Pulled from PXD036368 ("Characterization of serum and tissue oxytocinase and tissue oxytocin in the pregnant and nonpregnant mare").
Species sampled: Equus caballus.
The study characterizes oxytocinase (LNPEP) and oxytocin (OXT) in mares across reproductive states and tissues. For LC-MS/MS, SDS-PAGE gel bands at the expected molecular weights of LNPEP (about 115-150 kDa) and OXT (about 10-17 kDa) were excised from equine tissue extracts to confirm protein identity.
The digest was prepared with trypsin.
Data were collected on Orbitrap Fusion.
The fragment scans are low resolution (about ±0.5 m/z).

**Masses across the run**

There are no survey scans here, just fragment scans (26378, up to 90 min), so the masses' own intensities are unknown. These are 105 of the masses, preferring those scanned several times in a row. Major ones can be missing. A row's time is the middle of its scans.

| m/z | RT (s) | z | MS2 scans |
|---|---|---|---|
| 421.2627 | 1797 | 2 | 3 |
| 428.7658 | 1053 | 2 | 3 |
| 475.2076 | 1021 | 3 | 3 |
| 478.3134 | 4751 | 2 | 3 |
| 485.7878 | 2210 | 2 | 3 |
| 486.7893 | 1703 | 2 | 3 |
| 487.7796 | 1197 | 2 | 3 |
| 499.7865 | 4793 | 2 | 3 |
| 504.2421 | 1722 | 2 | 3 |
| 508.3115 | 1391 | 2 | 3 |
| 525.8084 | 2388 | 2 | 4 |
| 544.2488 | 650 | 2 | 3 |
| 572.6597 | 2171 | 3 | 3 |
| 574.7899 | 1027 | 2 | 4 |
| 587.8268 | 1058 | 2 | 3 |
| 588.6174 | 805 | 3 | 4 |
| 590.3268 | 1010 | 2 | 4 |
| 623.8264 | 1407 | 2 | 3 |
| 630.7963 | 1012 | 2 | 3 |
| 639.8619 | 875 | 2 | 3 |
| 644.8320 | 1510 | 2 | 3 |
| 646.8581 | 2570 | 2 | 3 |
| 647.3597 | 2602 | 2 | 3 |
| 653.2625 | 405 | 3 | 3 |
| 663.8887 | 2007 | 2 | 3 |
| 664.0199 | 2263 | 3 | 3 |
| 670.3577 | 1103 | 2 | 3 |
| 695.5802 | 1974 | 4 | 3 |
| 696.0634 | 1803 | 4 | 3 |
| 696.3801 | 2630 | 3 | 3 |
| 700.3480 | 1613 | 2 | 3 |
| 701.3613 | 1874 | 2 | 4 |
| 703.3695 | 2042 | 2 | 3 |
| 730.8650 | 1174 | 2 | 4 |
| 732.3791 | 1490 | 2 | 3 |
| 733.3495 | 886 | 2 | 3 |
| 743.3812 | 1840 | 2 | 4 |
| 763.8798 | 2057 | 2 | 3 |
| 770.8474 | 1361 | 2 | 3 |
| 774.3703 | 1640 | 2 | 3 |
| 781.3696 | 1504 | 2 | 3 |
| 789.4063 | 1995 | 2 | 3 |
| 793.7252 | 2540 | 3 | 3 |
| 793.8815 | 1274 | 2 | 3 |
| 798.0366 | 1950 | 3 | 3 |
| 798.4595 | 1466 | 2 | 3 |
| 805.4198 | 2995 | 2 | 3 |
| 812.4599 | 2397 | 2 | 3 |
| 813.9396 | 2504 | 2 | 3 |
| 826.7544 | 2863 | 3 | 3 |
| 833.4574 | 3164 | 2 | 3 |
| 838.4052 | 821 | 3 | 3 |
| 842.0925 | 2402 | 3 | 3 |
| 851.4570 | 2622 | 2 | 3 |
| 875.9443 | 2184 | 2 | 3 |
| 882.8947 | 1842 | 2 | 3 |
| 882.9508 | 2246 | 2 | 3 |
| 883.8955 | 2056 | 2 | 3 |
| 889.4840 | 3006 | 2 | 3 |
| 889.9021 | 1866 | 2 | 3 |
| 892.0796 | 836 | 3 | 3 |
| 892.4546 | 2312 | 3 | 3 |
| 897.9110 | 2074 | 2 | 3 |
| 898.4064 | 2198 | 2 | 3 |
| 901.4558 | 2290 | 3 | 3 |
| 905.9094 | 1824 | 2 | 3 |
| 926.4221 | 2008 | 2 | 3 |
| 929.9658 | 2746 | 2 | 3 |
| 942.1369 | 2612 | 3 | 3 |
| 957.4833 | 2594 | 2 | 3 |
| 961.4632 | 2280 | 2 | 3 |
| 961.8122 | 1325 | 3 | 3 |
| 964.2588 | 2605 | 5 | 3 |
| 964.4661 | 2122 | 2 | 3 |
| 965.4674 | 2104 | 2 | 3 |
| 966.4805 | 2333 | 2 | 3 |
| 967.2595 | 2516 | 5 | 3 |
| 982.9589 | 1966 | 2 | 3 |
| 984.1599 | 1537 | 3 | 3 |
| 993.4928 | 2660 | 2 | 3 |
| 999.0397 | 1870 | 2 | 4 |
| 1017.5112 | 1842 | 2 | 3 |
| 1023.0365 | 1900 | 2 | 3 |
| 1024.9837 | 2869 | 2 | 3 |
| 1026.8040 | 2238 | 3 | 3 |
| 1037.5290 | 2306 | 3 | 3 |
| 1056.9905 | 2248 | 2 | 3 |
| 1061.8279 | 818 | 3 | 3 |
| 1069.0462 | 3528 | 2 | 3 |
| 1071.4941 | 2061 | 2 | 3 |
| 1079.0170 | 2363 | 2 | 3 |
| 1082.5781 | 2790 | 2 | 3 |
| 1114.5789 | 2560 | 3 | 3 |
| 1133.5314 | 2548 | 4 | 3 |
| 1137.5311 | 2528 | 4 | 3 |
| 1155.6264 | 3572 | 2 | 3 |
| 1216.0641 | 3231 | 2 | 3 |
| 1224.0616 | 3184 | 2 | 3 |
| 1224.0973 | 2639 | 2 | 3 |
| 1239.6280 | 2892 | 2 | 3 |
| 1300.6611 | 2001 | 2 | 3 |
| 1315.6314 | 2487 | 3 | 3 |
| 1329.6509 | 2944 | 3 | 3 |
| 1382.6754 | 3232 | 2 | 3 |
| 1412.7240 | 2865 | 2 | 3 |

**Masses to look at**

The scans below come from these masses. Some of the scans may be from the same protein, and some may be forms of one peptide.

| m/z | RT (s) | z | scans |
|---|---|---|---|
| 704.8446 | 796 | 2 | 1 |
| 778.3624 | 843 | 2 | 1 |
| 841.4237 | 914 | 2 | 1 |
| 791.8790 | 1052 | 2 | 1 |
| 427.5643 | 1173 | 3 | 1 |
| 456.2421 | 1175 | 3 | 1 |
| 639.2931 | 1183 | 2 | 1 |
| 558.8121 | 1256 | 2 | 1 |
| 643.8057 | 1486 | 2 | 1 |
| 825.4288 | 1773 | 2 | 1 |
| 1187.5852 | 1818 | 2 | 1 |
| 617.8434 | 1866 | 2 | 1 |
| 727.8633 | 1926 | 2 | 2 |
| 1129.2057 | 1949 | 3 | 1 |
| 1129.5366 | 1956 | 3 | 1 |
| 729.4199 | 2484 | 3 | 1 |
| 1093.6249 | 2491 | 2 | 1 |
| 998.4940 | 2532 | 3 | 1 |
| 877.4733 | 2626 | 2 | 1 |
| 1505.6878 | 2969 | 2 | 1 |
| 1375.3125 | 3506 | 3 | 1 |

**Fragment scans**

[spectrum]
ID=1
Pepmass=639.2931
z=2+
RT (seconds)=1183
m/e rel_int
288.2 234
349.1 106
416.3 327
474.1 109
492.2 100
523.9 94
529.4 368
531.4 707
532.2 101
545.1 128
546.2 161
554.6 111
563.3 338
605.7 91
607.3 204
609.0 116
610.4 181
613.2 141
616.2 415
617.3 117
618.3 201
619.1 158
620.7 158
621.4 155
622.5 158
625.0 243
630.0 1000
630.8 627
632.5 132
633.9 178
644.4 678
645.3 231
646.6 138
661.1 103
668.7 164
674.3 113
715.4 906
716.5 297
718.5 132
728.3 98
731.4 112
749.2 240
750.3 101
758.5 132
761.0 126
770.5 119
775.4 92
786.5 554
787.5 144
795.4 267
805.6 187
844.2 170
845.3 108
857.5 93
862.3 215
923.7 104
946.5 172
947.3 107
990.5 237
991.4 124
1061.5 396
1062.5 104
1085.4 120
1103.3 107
Putative IDs:
* SEDC(+57.02)AADLQLR: firm
Protein: Integrin alpha-9 (ITGA9, A0A9L0R4R6)
Ions assigned: 630.0 precursor-H2O++, 715.4 y6, 531.4 y9++, 644.4 y5, 786.5 y7, 616.2 b6-H2O, 1061.5 y9, 529.4 y4, 563.3 b5, 416.3 y3, 716.5 y6 isotope, 749.2 b7, 990.5 b9, 288.2 y2, 645.3 y5 isotope, 862.3 b8, 946.5 y8, 787.5 y7 isotope, 545.1 b5-H2O, 991.4 b9 isotope, 1085.4 b10-H2O, 617.3 b6-H2O isotope, 474.1 b4-H2O, 947.3 y8 isotope, 1062.5 y9 isotope, 750.3 b7 isotope, 492.2 b4

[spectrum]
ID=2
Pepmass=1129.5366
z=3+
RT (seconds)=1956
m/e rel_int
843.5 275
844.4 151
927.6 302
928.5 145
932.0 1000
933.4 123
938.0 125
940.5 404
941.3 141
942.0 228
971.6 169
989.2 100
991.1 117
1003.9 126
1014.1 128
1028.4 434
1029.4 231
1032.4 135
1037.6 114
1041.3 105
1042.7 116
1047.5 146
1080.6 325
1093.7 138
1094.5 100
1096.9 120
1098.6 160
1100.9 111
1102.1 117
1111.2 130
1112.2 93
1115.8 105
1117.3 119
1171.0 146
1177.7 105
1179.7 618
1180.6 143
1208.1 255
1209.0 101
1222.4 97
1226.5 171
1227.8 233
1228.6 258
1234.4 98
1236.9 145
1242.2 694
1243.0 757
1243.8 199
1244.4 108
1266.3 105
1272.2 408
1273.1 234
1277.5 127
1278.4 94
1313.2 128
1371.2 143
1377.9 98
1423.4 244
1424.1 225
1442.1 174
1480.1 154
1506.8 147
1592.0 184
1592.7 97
Putative IDs:
* YTYLGYAVTAGHFSHTSSTDVVGGAPQDEGIGK selected as M+1: firm
Protein: Integrin alpha-9 (ITGA9, A0A9L0R4R6)
Ions assigned: 1179.7 b22++, 1028.4 y11, 1272.2 b25++, 1080.6 b20++, 927.6 y19++, 843.5 y8, 1208.1 b23++, 1423.4 y29++, 1029.4 y11 isotope, 1592.0 b31++, 1442.1 b28++, 1226.5 y13, 971.6 y10 or y20++, 844.4 y8 isotope, 1506.8 b29++, 1032.4 b9, 1313.2 y27++, 1277.5 y26++, 1177.7 y24++

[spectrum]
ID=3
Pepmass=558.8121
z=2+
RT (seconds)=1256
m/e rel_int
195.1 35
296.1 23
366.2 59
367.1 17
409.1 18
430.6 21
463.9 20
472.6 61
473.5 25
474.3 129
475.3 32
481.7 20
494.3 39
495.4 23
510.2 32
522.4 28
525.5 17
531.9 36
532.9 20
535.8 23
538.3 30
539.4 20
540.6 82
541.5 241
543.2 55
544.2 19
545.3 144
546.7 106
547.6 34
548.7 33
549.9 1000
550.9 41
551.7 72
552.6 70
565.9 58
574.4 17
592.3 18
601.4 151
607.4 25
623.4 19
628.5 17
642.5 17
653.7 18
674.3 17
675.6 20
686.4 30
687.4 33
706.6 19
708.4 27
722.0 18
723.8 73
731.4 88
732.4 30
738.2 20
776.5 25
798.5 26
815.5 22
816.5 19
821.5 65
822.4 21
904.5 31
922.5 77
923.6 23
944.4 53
Putative IDs:
* GHTLTLTFAR: firm
Protein: Lysosome-associated membrane glycoprotein 1 (LAMP1, A0A9L0TAL9)
Ions assigned: 549.9 precursor-H2O++, 922.5 y8, 821.5 y7, 494.3 y4, 195.1 b2, 510.2 b5, 904.5 y8-H2O, 708.4 y6, 607.4 y5, 923.6 y8 isotope, 296.1 b3, 822.4 y7 isotope

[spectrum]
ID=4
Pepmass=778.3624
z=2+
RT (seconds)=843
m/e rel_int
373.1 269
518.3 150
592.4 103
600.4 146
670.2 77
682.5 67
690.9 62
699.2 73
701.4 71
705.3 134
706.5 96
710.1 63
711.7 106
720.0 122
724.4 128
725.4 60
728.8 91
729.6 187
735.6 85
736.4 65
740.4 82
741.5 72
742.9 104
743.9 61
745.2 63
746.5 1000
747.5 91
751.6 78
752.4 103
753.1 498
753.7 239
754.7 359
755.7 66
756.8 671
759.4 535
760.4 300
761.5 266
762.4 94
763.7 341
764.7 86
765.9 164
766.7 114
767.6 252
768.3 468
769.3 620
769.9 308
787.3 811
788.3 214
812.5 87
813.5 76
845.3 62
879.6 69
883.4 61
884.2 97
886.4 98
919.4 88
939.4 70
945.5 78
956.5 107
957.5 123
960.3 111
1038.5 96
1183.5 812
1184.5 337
Putative IDs:
* M(+15.99)PGAPEAVPGDGAGASR: good
Protein: Rho-associated protein kinase 2 (ROCK2, F6QSI7)
Ions assigned: 1183.5 y13, 787.3 y9, 1184.5 y13 isotope, 373.1 b4, 788.3 y9 isotope, 518.3 y6, 957.5 y11, 592.4 y13++, 886.4 y10, 1038.5 b11, 670.2 b7, 939.4 y11-H2O

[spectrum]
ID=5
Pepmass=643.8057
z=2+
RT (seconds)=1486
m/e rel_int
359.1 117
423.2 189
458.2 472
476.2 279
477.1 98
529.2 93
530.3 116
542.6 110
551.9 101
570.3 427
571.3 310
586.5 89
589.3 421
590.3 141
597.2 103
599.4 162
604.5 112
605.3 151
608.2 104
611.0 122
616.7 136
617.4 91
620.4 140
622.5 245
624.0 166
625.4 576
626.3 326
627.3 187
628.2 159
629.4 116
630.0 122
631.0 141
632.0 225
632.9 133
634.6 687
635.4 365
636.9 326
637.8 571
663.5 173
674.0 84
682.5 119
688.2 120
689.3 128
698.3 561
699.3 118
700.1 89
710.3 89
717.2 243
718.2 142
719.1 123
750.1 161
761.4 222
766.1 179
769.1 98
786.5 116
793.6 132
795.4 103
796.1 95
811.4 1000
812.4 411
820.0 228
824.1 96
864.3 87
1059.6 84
Putative IDs:
* DSSSVIQFM(+15.99)TR: firm
Protein: Integrin alpha-9 (ITGA9, A0A9L0R4R6)
Ions assigned: 811.4 y6, 634.6 precursor-H2O++, 698.3 y5, 458.2 b5-H2O, 570.3 y4, 589.3 b6, 812.4 y6 isotope, 476.2 b5, 423.2 y3, 590.3 b6 isotope, 359.1 b4-H2O, 477.1 b5 isotope, 586.5 y10++, 864.3 b8

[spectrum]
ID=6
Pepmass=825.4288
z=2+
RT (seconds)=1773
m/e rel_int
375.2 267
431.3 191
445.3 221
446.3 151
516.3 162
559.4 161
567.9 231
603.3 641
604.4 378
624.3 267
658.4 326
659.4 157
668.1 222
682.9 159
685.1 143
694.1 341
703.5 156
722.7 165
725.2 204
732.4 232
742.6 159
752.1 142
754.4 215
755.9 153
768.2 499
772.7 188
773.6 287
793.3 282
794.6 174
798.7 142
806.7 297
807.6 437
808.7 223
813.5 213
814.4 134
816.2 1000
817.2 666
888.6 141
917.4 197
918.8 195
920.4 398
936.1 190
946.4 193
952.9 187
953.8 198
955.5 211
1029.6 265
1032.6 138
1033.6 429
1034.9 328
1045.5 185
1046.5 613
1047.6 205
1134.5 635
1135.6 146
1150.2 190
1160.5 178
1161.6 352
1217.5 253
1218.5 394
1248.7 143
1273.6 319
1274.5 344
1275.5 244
Putative IDs:
* DAESITLFDVQQKR: firm
Protein: Coatomer subunit alpha (COPA, A0A3Q2HWW0)
Ions assigned: 816.2 precursor-H2O++, 1134.5 y9, 768.2 y13++, 1033.6 y8, 920.4 y7, 658.4 y5, 773.6 y6, 375.2 a4, 732.4 y12++, 567.9 y9++, 668.1 y11++, 431.3 y3, 516.3 b5, 559.4 y4, 659.4 y5 isotope, 1135.6 y9 isotope

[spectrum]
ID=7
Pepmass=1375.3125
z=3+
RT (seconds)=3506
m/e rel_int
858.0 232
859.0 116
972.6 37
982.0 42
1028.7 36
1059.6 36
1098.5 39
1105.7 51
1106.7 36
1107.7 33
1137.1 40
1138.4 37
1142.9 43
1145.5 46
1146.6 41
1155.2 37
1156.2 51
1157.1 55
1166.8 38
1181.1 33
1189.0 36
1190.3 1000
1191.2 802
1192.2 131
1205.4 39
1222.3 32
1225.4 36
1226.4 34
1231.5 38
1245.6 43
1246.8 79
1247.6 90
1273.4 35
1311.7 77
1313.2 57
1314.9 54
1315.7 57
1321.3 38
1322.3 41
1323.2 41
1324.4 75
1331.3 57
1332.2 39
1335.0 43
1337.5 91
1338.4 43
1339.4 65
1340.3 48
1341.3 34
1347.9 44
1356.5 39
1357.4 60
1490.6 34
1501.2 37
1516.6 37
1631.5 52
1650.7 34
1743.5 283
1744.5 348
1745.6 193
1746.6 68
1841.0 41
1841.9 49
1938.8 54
Putative IDs:
* GQEEGGGWDVEEDLELPPELDIPPGAAGGAEDGFFVPPTK selected as M+2: speculative
Protein: Coatomer subunit alpha (COPA, A0A3Q2HWW0), if the peptide is right
Ions assigned: 1190.3 y24++, 1744.5 b16 isotope, 1743.5 b16, 858.0 y18++, 1247.6 y12-NH3, 1028.7 y21++, 1273.4 b12

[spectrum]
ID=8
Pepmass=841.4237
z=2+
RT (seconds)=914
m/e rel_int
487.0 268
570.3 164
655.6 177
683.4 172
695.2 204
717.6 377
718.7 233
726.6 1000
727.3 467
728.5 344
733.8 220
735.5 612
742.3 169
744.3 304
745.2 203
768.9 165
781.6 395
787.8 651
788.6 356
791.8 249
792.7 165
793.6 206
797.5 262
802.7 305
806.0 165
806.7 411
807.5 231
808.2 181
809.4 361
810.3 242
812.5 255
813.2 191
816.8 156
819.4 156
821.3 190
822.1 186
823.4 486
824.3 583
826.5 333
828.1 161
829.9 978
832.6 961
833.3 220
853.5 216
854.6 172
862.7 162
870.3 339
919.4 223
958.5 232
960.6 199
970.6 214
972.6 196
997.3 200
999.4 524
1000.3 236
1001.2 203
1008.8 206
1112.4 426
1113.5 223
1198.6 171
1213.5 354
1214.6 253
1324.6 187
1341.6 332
Putative IDs:
* VIQQTLEQEEAEHK: firm
Protein: Rho-associated protein kinase 2 (ROCK2, F6QSI7)
Ions assigned: 832.6 precursor-H2O++, 735.5 y12++, 999.4 y8, 1112.4 y9, 1213.5 y10, 870.3 y7, 1341.6 y11, 812.5 b7, 1214.6 y10 isotope, 791.8 y13++, 1000.3 y8 isotope, 1113.5 y9 isotope, 1324.6 y11-NH3, 683.4 b6, 1198.6 b10, 742.3 y6, 570.3 b5

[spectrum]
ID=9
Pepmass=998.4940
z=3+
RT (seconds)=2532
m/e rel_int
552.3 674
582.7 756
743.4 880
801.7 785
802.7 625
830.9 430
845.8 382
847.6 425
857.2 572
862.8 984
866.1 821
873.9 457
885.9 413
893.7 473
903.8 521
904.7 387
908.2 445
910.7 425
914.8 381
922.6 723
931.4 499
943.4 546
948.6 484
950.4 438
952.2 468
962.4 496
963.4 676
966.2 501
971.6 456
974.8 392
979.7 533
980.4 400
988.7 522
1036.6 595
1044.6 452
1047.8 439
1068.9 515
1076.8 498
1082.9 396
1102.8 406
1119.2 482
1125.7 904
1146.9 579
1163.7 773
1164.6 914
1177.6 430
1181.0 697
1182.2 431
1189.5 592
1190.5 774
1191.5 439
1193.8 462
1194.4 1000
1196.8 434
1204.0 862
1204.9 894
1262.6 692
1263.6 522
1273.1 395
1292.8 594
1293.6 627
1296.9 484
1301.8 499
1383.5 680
Putative IDs:
* NIYYETDHILPHGFC(+57.02)YIIPSNLQGK selected as M+1: fair
Protein: Integrin alpha-9 (ITGA9, A0A9L0R4R6), if the peptide is right
Ions assigned: 1125.7 b18++, 743.4 y7, 866.1 y15++, 922.6 y16++ or y23+++, 1262.6 b10, 1383.5 y23++, 1036.6 b8, 1292.8 y11, 1263.6 b10 isotope, 1301.8 y22++, 1047.8 y18++

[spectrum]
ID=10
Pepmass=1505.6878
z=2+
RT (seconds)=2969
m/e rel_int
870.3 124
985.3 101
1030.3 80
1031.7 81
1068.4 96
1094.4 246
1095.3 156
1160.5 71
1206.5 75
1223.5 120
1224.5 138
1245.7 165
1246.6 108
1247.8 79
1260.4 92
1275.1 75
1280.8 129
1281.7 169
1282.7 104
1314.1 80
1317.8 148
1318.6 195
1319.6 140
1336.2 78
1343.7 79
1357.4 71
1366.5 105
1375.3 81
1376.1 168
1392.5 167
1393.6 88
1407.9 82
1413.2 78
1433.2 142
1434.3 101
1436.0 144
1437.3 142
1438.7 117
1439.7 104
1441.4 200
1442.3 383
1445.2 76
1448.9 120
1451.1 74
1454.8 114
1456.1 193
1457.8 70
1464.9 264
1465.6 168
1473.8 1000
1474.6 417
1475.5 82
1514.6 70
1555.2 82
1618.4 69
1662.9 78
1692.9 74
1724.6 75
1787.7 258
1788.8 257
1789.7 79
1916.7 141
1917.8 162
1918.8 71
Putative IDs:
* YPGM(+15.99)VNFGPDEPGQIFLM(+15.99)DLNEQNPR: good
Protein: Paraoxonase (PON3, A0A9L0RNJ9)
Ions assigned: 1787.7 y15, 1788.8 y15 isotope, 1094.4 b10, 1392.5 y11, 1245.7 y10, 1917.8 y16 isotope, 1095.3 b10 isotope, 1916.7 y16, 870.3 y7, 1223.5 b11, 1246.6 y10 isotope, 985.3 y8, 1393.6 y11 isotope, 1206.5 b11-NH3, 1618.4 b15

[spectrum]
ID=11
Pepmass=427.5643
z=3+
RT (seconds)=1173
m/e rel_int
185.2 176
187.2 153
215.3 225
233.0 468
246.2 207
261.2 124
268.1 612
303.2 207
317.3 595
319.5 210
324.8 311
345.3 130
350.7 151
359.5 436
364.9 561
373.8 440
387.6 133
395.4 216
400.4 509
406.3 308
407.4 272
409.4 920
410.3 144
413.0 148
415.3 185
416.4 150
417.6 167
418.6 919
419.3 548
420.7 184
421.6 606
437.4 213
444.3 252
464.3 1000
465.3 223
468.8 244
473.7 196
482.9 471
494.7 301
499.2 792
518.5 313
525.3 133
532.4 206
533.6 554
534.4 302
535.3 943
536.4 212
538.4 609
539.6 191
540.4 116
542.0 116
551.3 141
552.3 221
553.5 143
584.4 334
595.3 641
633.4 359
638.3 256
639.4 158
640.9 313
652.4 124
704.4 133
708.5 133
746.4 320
Putative IDs:
* LRDFTLAM(+15.99)AAR: firm
Protein: Olfactomedin like 3 (OLFML3, A0A5F5PWX1)
Ions assigned: 464.3 y4, 535.3 y5, 409.4 b7++, 268.1 y5++, 421.6 precursor-H2O+++, 317.3 y3 or b5++, 482.9 b8++, 373.8 b6++, 633.4 b5, 584.4 y10++, 746.4 b6, 518.5 b9++, 324.8 y6++, 465.3 y4 isotope, 536.4 y5 isotope, 246.2 y2, 532.4 b4

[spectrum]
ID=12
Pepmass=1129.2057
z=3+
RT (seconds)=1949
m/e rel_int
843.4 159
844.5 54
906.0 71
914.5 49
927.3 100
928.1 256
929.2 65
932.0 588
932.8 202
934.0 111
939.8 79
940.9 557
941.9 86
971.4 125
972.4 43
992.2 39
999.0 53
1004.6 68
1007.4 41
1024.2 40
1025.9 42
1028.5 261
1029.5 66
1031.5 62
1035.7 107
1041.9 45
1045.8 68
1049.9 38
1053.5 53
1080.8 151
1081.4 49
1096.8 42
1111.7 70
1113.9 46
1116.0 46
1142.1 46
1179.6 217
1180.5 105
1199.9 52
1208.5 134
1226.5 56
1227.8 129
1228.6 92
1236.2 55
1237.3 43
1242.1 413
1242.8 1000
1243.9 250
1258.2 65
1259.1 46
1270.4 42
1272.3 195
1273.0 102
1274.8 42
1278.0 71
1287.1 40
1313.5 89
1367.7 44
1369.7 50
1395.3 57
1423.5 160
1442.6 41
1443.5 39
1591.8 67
Putative IDs:
* YTYLGYAVTAGHFSHTSSTDVVGGAPQDEGIGK: good
Protein: Integrin alpha-9 (ITGA9, A0A9L0R4R6)
Ions assigned: 1028.5 y11, 928.1 y19++, 1179.6 b22++, 1272.3 b25++, 1423.5 y29++, 843.4 y8, 1080.8 b20++ or b32+++, 1208.5 b23++ or y13-H2O, 1227.8 b24-H2O++ or y25++, 971.4 y10, 1313.5 y27++, 1591.8 b31++, 1029.5 y11 isotope, 1226.5 y13, 844.5 y8 isotope, 914.5 y9, 1142.1 y23++, 1442.6 y15, 1443.5 y15 isotope

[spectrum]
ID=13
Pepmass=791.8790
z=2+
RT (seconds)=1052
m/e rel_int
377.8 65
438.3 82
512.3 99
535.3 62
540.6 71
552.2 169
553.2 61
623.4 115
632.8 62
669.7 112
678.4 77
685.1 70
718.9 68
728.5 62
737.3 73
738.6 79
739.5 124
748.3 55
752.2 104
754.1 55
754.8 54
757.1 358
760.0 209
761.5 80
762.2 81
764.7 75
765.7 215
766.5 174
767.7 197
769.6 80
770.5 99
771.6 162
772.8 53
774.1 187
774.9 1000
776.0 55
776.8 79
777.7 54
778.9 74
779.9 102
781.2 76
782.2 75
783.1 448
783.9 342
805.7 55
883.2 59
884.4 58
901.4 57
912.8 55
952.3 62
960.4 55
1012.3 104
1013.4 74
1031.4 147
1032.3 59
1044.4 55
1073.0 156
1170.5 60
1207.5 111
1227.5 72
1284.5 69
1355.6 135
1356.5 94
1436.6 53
Putative IDs:
* VQANSAEM(+15.99)LANYQK: firm
Protein: Uveal autoantigen with coiled-coil domains and ankyrin repeats (UACA, F6YJC7)
Ions assigned: 783.1 precursor-H2O++, 552.2 y4, 1031.4 b10, 1355.6 y12, 623.4 y5, 1012.3 y8, 1356.5 y12 isotope, 438.3 y3, 678.4 y12++, 1284.5 y11, 535.3 y4-NH3, 1170.5 y10, 1032.3 b10 isotope, 960.4 b9, 1436.6 b13

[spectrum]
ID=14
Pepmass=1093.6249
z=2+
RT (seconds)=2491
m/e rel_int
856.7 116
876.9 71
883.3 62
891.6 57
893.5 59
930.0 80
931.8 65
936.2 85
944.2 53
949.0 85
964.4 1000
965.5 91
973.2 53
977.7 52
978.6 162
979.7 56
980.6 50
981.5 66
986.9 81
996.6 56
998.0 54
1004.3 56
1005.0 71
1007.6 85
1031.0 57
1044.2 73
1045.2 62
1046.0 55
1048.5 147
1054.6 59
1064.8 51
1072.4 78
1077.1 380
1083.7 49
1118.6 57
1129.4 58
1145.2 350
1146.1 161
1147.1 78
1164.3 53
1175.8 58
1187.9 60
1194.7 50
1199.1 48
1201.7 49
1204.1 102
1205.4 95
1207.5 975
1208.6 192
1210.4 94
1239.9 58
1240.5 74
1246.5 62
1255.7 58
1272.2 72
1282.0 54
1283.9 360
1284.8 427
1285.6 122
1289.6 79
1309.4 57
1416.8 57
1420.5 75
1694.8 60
Putative IDs:
* GQLLLSGIDEKTPYLALGAVK: tentative
* NC(+57.02)PHIVVGTPGRILALARNK: speculative
More than one sequence is compatible with the scan.
Protein: Integrin alpha-9 (ITGA9, A0A9L0R4R6), if the peptide is right
Ions assigned for the first candidate: 1289.6 y12, 931.8 y9, 1255.7 b12

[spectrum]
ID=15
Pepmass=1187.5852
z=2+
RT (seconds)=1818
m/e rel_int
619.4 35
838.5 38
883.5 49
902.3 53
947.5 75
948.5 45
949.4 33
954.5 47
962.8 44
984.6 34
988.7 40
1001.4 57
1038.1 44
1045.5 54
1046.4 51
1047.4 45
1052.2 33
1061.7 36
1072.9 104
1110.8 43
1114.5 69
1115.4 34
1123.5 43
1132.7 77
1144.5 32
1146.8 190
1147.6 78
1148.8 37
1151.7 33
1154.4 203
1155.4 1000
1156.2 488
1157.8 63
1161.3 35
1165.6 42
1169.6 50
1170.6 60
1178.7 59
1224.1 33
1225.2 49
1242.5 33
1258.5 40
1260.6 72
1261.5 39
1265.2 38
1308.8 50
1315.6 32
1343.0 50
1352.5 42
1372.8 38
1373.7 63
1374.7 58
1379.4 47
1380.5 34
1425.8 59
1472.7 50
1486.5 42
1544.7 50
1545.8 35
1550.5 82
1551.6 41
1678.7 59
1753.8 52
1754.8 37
Putative IDs:
* LGEVALLQGNHQIVEM(+15.99)C(+57.02)YQR: firm
Protein: Coatomer subunit alpha (COPA, A0A3Q2HWW0)
Ions assigned: 1550.5 y12, 1260.6 b12, 1114.5 y8, 1373.7 b13, 1678.7 y13, 1374.7 b13 isotope, 1001.4 y7, 902.3 y6, 1472.7 b14, 1551.6 y12 isotope, 1261.5 b12 isotope, 1115.4 y8 isotope, 1242.5 y9

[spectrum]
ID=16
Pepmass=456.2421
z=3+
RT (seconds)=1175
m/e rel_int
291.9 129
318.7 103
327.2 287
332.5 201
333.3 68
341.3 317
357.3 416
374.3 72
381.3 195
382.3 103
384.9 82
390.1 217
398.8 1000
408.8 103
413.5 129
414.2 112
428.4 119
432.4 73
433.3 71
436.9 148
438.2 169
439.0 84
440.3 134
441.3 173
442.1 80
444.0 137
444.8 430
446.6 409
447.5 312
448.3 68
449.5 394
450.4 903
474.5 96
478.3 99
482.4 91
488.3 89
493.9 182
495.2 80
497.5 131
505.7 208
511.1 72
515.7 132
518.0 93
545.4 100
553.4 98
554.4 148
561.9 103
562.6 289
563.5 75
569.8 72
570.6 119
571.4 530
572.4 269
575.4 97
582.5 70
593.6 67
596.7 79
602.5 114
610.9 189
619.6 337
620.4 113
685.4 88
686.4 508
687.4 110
Putative IDs:
* KHDNWDLTPLK: firm
Protein: Paraoxonase (PON3, A0A9L0RNJ9)
Ions assigned: 398.8 b6++, 450.4 precursor-H2O+++, 571.4 y5, 686.4 y6, 357.3 y3, 341.3 b5++, 572.4 y5 isotope, 505.7 b8++, 381.3 b3, 610.9 b10++ or y10-H2O++, 493.9 y8++, 436.9 y7++, 554.4 b9++ or y5-NH3, 687.4 y6 isotope

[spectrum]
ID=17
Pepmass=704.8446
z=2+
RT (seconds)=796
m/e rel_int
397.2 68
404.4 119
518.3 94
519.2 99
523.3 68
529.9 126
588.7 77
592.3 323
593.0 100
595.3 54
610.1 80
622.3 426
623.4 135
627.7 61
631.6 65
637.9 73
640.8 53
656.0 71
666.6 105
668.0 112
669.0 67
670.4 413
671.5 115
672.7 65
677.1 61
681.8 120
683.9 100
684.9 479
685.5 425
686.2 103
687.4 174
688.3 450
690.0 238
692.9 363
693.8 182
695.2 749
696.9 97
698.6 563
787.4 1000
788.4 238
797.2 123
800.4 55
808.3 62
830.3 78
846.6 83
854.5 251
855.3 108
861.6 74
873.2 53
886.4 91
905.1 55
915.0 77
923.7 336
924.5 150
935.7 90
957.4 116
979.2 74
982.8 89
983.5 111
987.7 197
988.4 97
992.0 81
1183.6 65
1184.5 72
Against scan 4, the neutral mass is about 147.04 Da lighter. Shared peaks include that scan's y6, y9, y10, y11, y13 and y13++. Shifted by that mass: scan 4's b7 to 523.3 (b6 here).
Putative IDs:
* PGAPEAVPGDGAGASR: firm
Protein: Rho-associated protein kinase 2 (ROCK2, F6QSI7)
Ions assigned: 787.4 y9, 622.3 b7, 592.3 y13++, 788.4 y9 isotope, 623.4 b7 isotope, 957.4 y11, 518.3 y6, 886.4 y10, 523.3 b6, 1183.6 y13, 627.7 y14++

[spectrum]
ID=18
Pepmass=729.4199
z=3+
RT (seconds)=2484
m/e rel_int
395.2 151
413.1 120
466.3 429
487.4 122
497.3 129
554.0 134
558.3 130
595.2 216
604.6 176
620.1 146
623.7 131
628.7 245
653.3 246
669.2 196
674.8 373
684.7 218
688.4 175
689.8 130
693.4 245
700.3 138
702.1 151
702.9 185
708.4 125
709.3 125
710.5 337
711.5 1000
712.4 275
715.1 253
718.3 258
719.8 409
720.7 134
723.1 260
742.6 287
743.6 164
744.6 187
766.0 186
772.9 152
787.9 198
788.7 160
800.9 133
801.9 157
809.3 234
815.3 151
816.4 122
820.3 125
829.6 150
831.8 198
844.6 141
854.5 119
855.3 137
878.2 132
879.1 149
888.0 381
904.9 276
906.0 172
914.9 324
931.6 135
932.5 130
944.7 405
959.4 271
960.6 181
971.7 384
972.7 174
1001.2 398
Putative IDs:
* GQLLLSGIDEKTPYLALGAVK: firm
Protein: Integrin alpha-9 (ITGA9, A0A9L0R4R6)
Ions assigned: 466.3 y9++, 944.7 y18++, 1001.2 y19++, 888.0 y17++, 710.5 y20+++, 628.7 b12++, 787.9 y15++, 831.8 y16++, 702.9 y13++, 931.6 y9, 558.3 y6, 487.4 y5

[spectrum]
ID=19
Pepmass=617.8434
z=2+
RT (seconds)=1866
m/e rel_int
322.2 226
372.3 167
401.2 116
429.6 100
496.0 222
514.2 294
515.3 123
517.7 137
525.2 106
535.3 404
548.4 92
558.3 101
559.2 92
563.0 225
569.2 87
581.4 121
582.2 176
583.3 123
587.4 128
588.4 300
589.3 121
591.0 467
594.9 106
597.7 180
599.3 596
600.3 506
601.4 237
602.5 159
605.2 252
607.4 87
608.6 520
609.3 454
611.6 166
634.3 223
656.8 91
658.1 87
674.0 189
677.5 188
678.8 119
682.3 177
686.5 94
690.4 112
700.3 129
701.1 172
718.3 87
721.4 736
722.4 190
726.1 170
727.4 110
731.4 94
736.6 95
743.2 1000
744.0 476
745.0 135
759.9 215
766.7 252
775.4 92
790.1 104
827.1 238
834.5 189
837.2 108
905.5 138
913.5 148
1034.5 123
Putative IDs:
* VTEALSVNVFR: firm
Protein: Lysosome-associated membrane glycoprotein 1 (LAMP1, A0A9L0TAL9)
Ions assigned: 721.4 y6, 608.6 precursor-H2O++, 535.3 y4, 514.2 b5, 322.2 y2, 634.3 y5, 722.4 y6 isotope, 834.5 y7, 913.5 b9, 905.5 y8, 700.3 b7, 515.3 b5 isotope, 1034.5 y9, 401.2 b4

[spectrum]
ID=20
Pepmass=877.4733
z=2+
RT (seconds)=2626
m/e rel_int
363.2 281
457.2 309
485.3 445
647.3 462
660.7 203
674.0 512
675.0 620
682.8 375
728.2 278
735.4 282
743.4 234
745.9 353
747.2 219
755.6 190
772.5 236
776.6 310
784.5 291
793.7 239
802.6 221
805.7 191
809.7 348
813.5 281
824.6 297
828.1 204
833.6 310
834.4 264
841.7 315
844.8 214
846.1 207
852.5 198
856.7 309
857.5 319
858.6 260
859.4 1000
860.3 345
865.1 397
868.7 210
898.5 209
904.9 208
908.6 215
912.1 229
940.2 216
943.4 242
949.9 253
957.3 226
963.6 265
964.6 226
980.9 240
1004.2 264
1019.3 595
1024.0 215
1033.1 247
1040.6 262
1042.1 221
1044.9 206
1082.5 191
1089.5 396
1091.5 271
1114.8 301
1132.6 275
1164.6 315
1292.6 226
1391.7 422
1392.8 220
Putative IDs:
* VYFVLLGESVGQVSEK: firm
Protein: Integrin alpha-9 (ITGA9, A0A9L0R4R6)
Ions assigned: 1019.3 y10, 647.3 y6, 1391.7 b13, 1089.5 b10-H2O, 1164.6 b11, 833.6 y8, 735.4 b6, 363.2 y3, 1132.6 y11, 1292.6 b12, 1392.8 b13 isotope, 868.7 precursor-H2O++, 828.1 y15++

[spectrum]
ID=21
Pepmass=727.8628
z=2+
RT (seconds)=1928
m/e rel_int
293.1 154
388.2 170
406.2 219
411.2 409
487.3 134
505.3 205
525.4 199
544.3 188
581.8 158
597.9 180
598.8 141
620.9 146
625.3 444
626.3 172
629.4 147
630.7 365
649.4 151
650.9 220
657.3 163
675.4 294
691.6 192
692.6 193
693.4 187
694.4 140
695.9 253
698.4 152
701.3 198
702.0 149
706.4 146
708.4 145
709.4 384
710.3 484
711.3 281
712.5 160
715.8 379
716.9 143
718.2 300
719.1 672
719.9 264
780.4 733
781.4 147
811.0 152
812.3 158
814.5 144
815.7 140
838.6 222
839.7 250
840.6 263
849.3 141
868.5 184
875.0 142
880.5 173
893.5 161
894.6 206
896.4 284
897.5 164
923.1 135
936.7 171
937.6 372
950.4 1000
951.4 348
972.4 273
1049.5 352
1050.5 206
Putative IDs:
* EYIVGLSM(+15.99)EIER: firm
Protein: Coatomer subunit alpha (COPA, A0A3Q2HWW0)
Ions assigned: 950.4 y8, 780.4 y6, 719.1 precursor-H2O++, 1049.5 y9, 951.4 y8 isotope, 675.4 b6, 406.2 b3, 1050.5 y9 isotope, 505.3 b4, 525.4 y9++, 544.3 b5-H2O, 388.2 b3-H2O, 657.3 b6-H2O, 893.5 y7, 581.8 y10++, 293.1 b2, 781.4 y6 isotope, 487.3 b4-H2O

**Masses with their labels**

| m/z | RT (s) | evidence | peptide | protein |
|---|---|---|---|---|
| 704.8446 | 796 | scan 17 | PGAPEAVPGDGAGASR | ROCK2 |
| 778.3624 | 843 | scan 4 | M(+15.99)PGAPEAVPGDGAGASR | ROCK2 |
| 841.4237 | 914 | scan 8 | VIQQTLEQEEAEHK | ROCK2 |
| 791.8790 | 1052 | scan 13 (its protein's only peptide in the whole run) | VQANSAEM(+15.99)LANYQK | UACA (rests on one peptide) |
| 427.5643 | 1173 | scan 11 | LRDFTLAM(+15.99)AAR | OLFML3 |
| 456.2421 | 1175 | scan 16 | KHDNWDLTPLK | PON3 |
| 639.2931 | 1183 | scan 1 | SEDC(+57.02)AADLQLR | ITGA9 |
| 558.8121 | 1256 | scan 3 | GHTLTLTFAR | LAMP1 |
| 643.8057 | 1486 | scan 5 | DSSSVIQFM(+15.99)TR | ITGA9 |
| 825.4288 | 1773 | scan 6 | DAESITLFDVQQKR | COPA |
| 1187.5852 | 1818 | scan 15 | LGEVALLQGNHQIVEM(+15.99)C(+57.02)YQR | COPA |
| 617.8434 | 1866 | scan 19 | VTEALSVNVFR | LAMP1 |
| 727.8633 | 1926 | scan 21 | EYIVGLSM(+15.99)EIER | COPA |
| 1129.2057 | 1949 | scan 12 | YTYLGYAVTAGHFSHTSSTDVVGGAPQDEGIGK | ITGA9 |
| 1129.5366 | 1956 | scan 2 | YTYLGYAVTAGHFSHTSSTDVVGGAPQDEGIGK selected as M+1 | ITGA9 |
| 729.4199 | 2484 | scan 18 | GQLLLSGIDEKTPYLALGAVK | ITGA9 |
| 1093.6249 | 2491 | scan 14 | GQLLLSGIDEKTPYLALGAVK (uncertain) | ITGA9, if the peptide is right |
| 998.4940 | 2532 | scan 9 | NIYYETDHILPHGFC(+57.02)YIIPSNLQGK selected as M+1 (uncertain) | ITGA9, if the peptide is right |
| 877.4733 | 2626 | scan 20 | VYFVLLGESVGQVSEK | ITGA9 |
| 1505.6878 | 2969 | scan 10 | YPGM(+15.99)VNFGPDEPGQIFLM(+15.99)DLNEQNPR | PON3 |
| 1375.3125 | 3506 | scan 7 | GQEEGGGWDVEEDLELPPELDIPPGAAGGAEDGFFVPPTK selected as M+2 (only a guess) | COPA, if the peptide is right |

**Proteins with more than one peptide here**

- Scans 1, 2, 5, 12, 18 and 20: 5 peptides of Integrin alpha-9 (ITGA9, A0A9L0R4R6). These scans cover residues 244-276, 530-545, 622-653 and 1063-1073 of its 1168 residues. Scans 9 and 14 may belong here too.
- Scans 3 and 19: 2 peptides of Lysosome-associated membrane glycoprotein 1 (LAMP1, A0A9L0TAL9). These scans cover residues 117-126 and 366-376 of its 437 residues.
- Scans 4, 8 and 17: 3 peptides of Rho-associated protein kinase 2 (ROCK2, F6QSI7). These scans cover residues 10-26 and 696-709 of its 1472 residues.
- Scans 6, 15 and 21: 3 peptides of Coatomer subunit alpha (COPA, A0A3Q2HWW0). These scans cover residues 468-481, 687-706 and 1069-1080 of its 1234 residues. Scan 7 may belong here too.
- Scans 10 and 16: 2 peptides of Paraoxonase (PON3, A0A9L0RNJ9). These scans cover residues 71-96 and 249-259 of its 354 residues.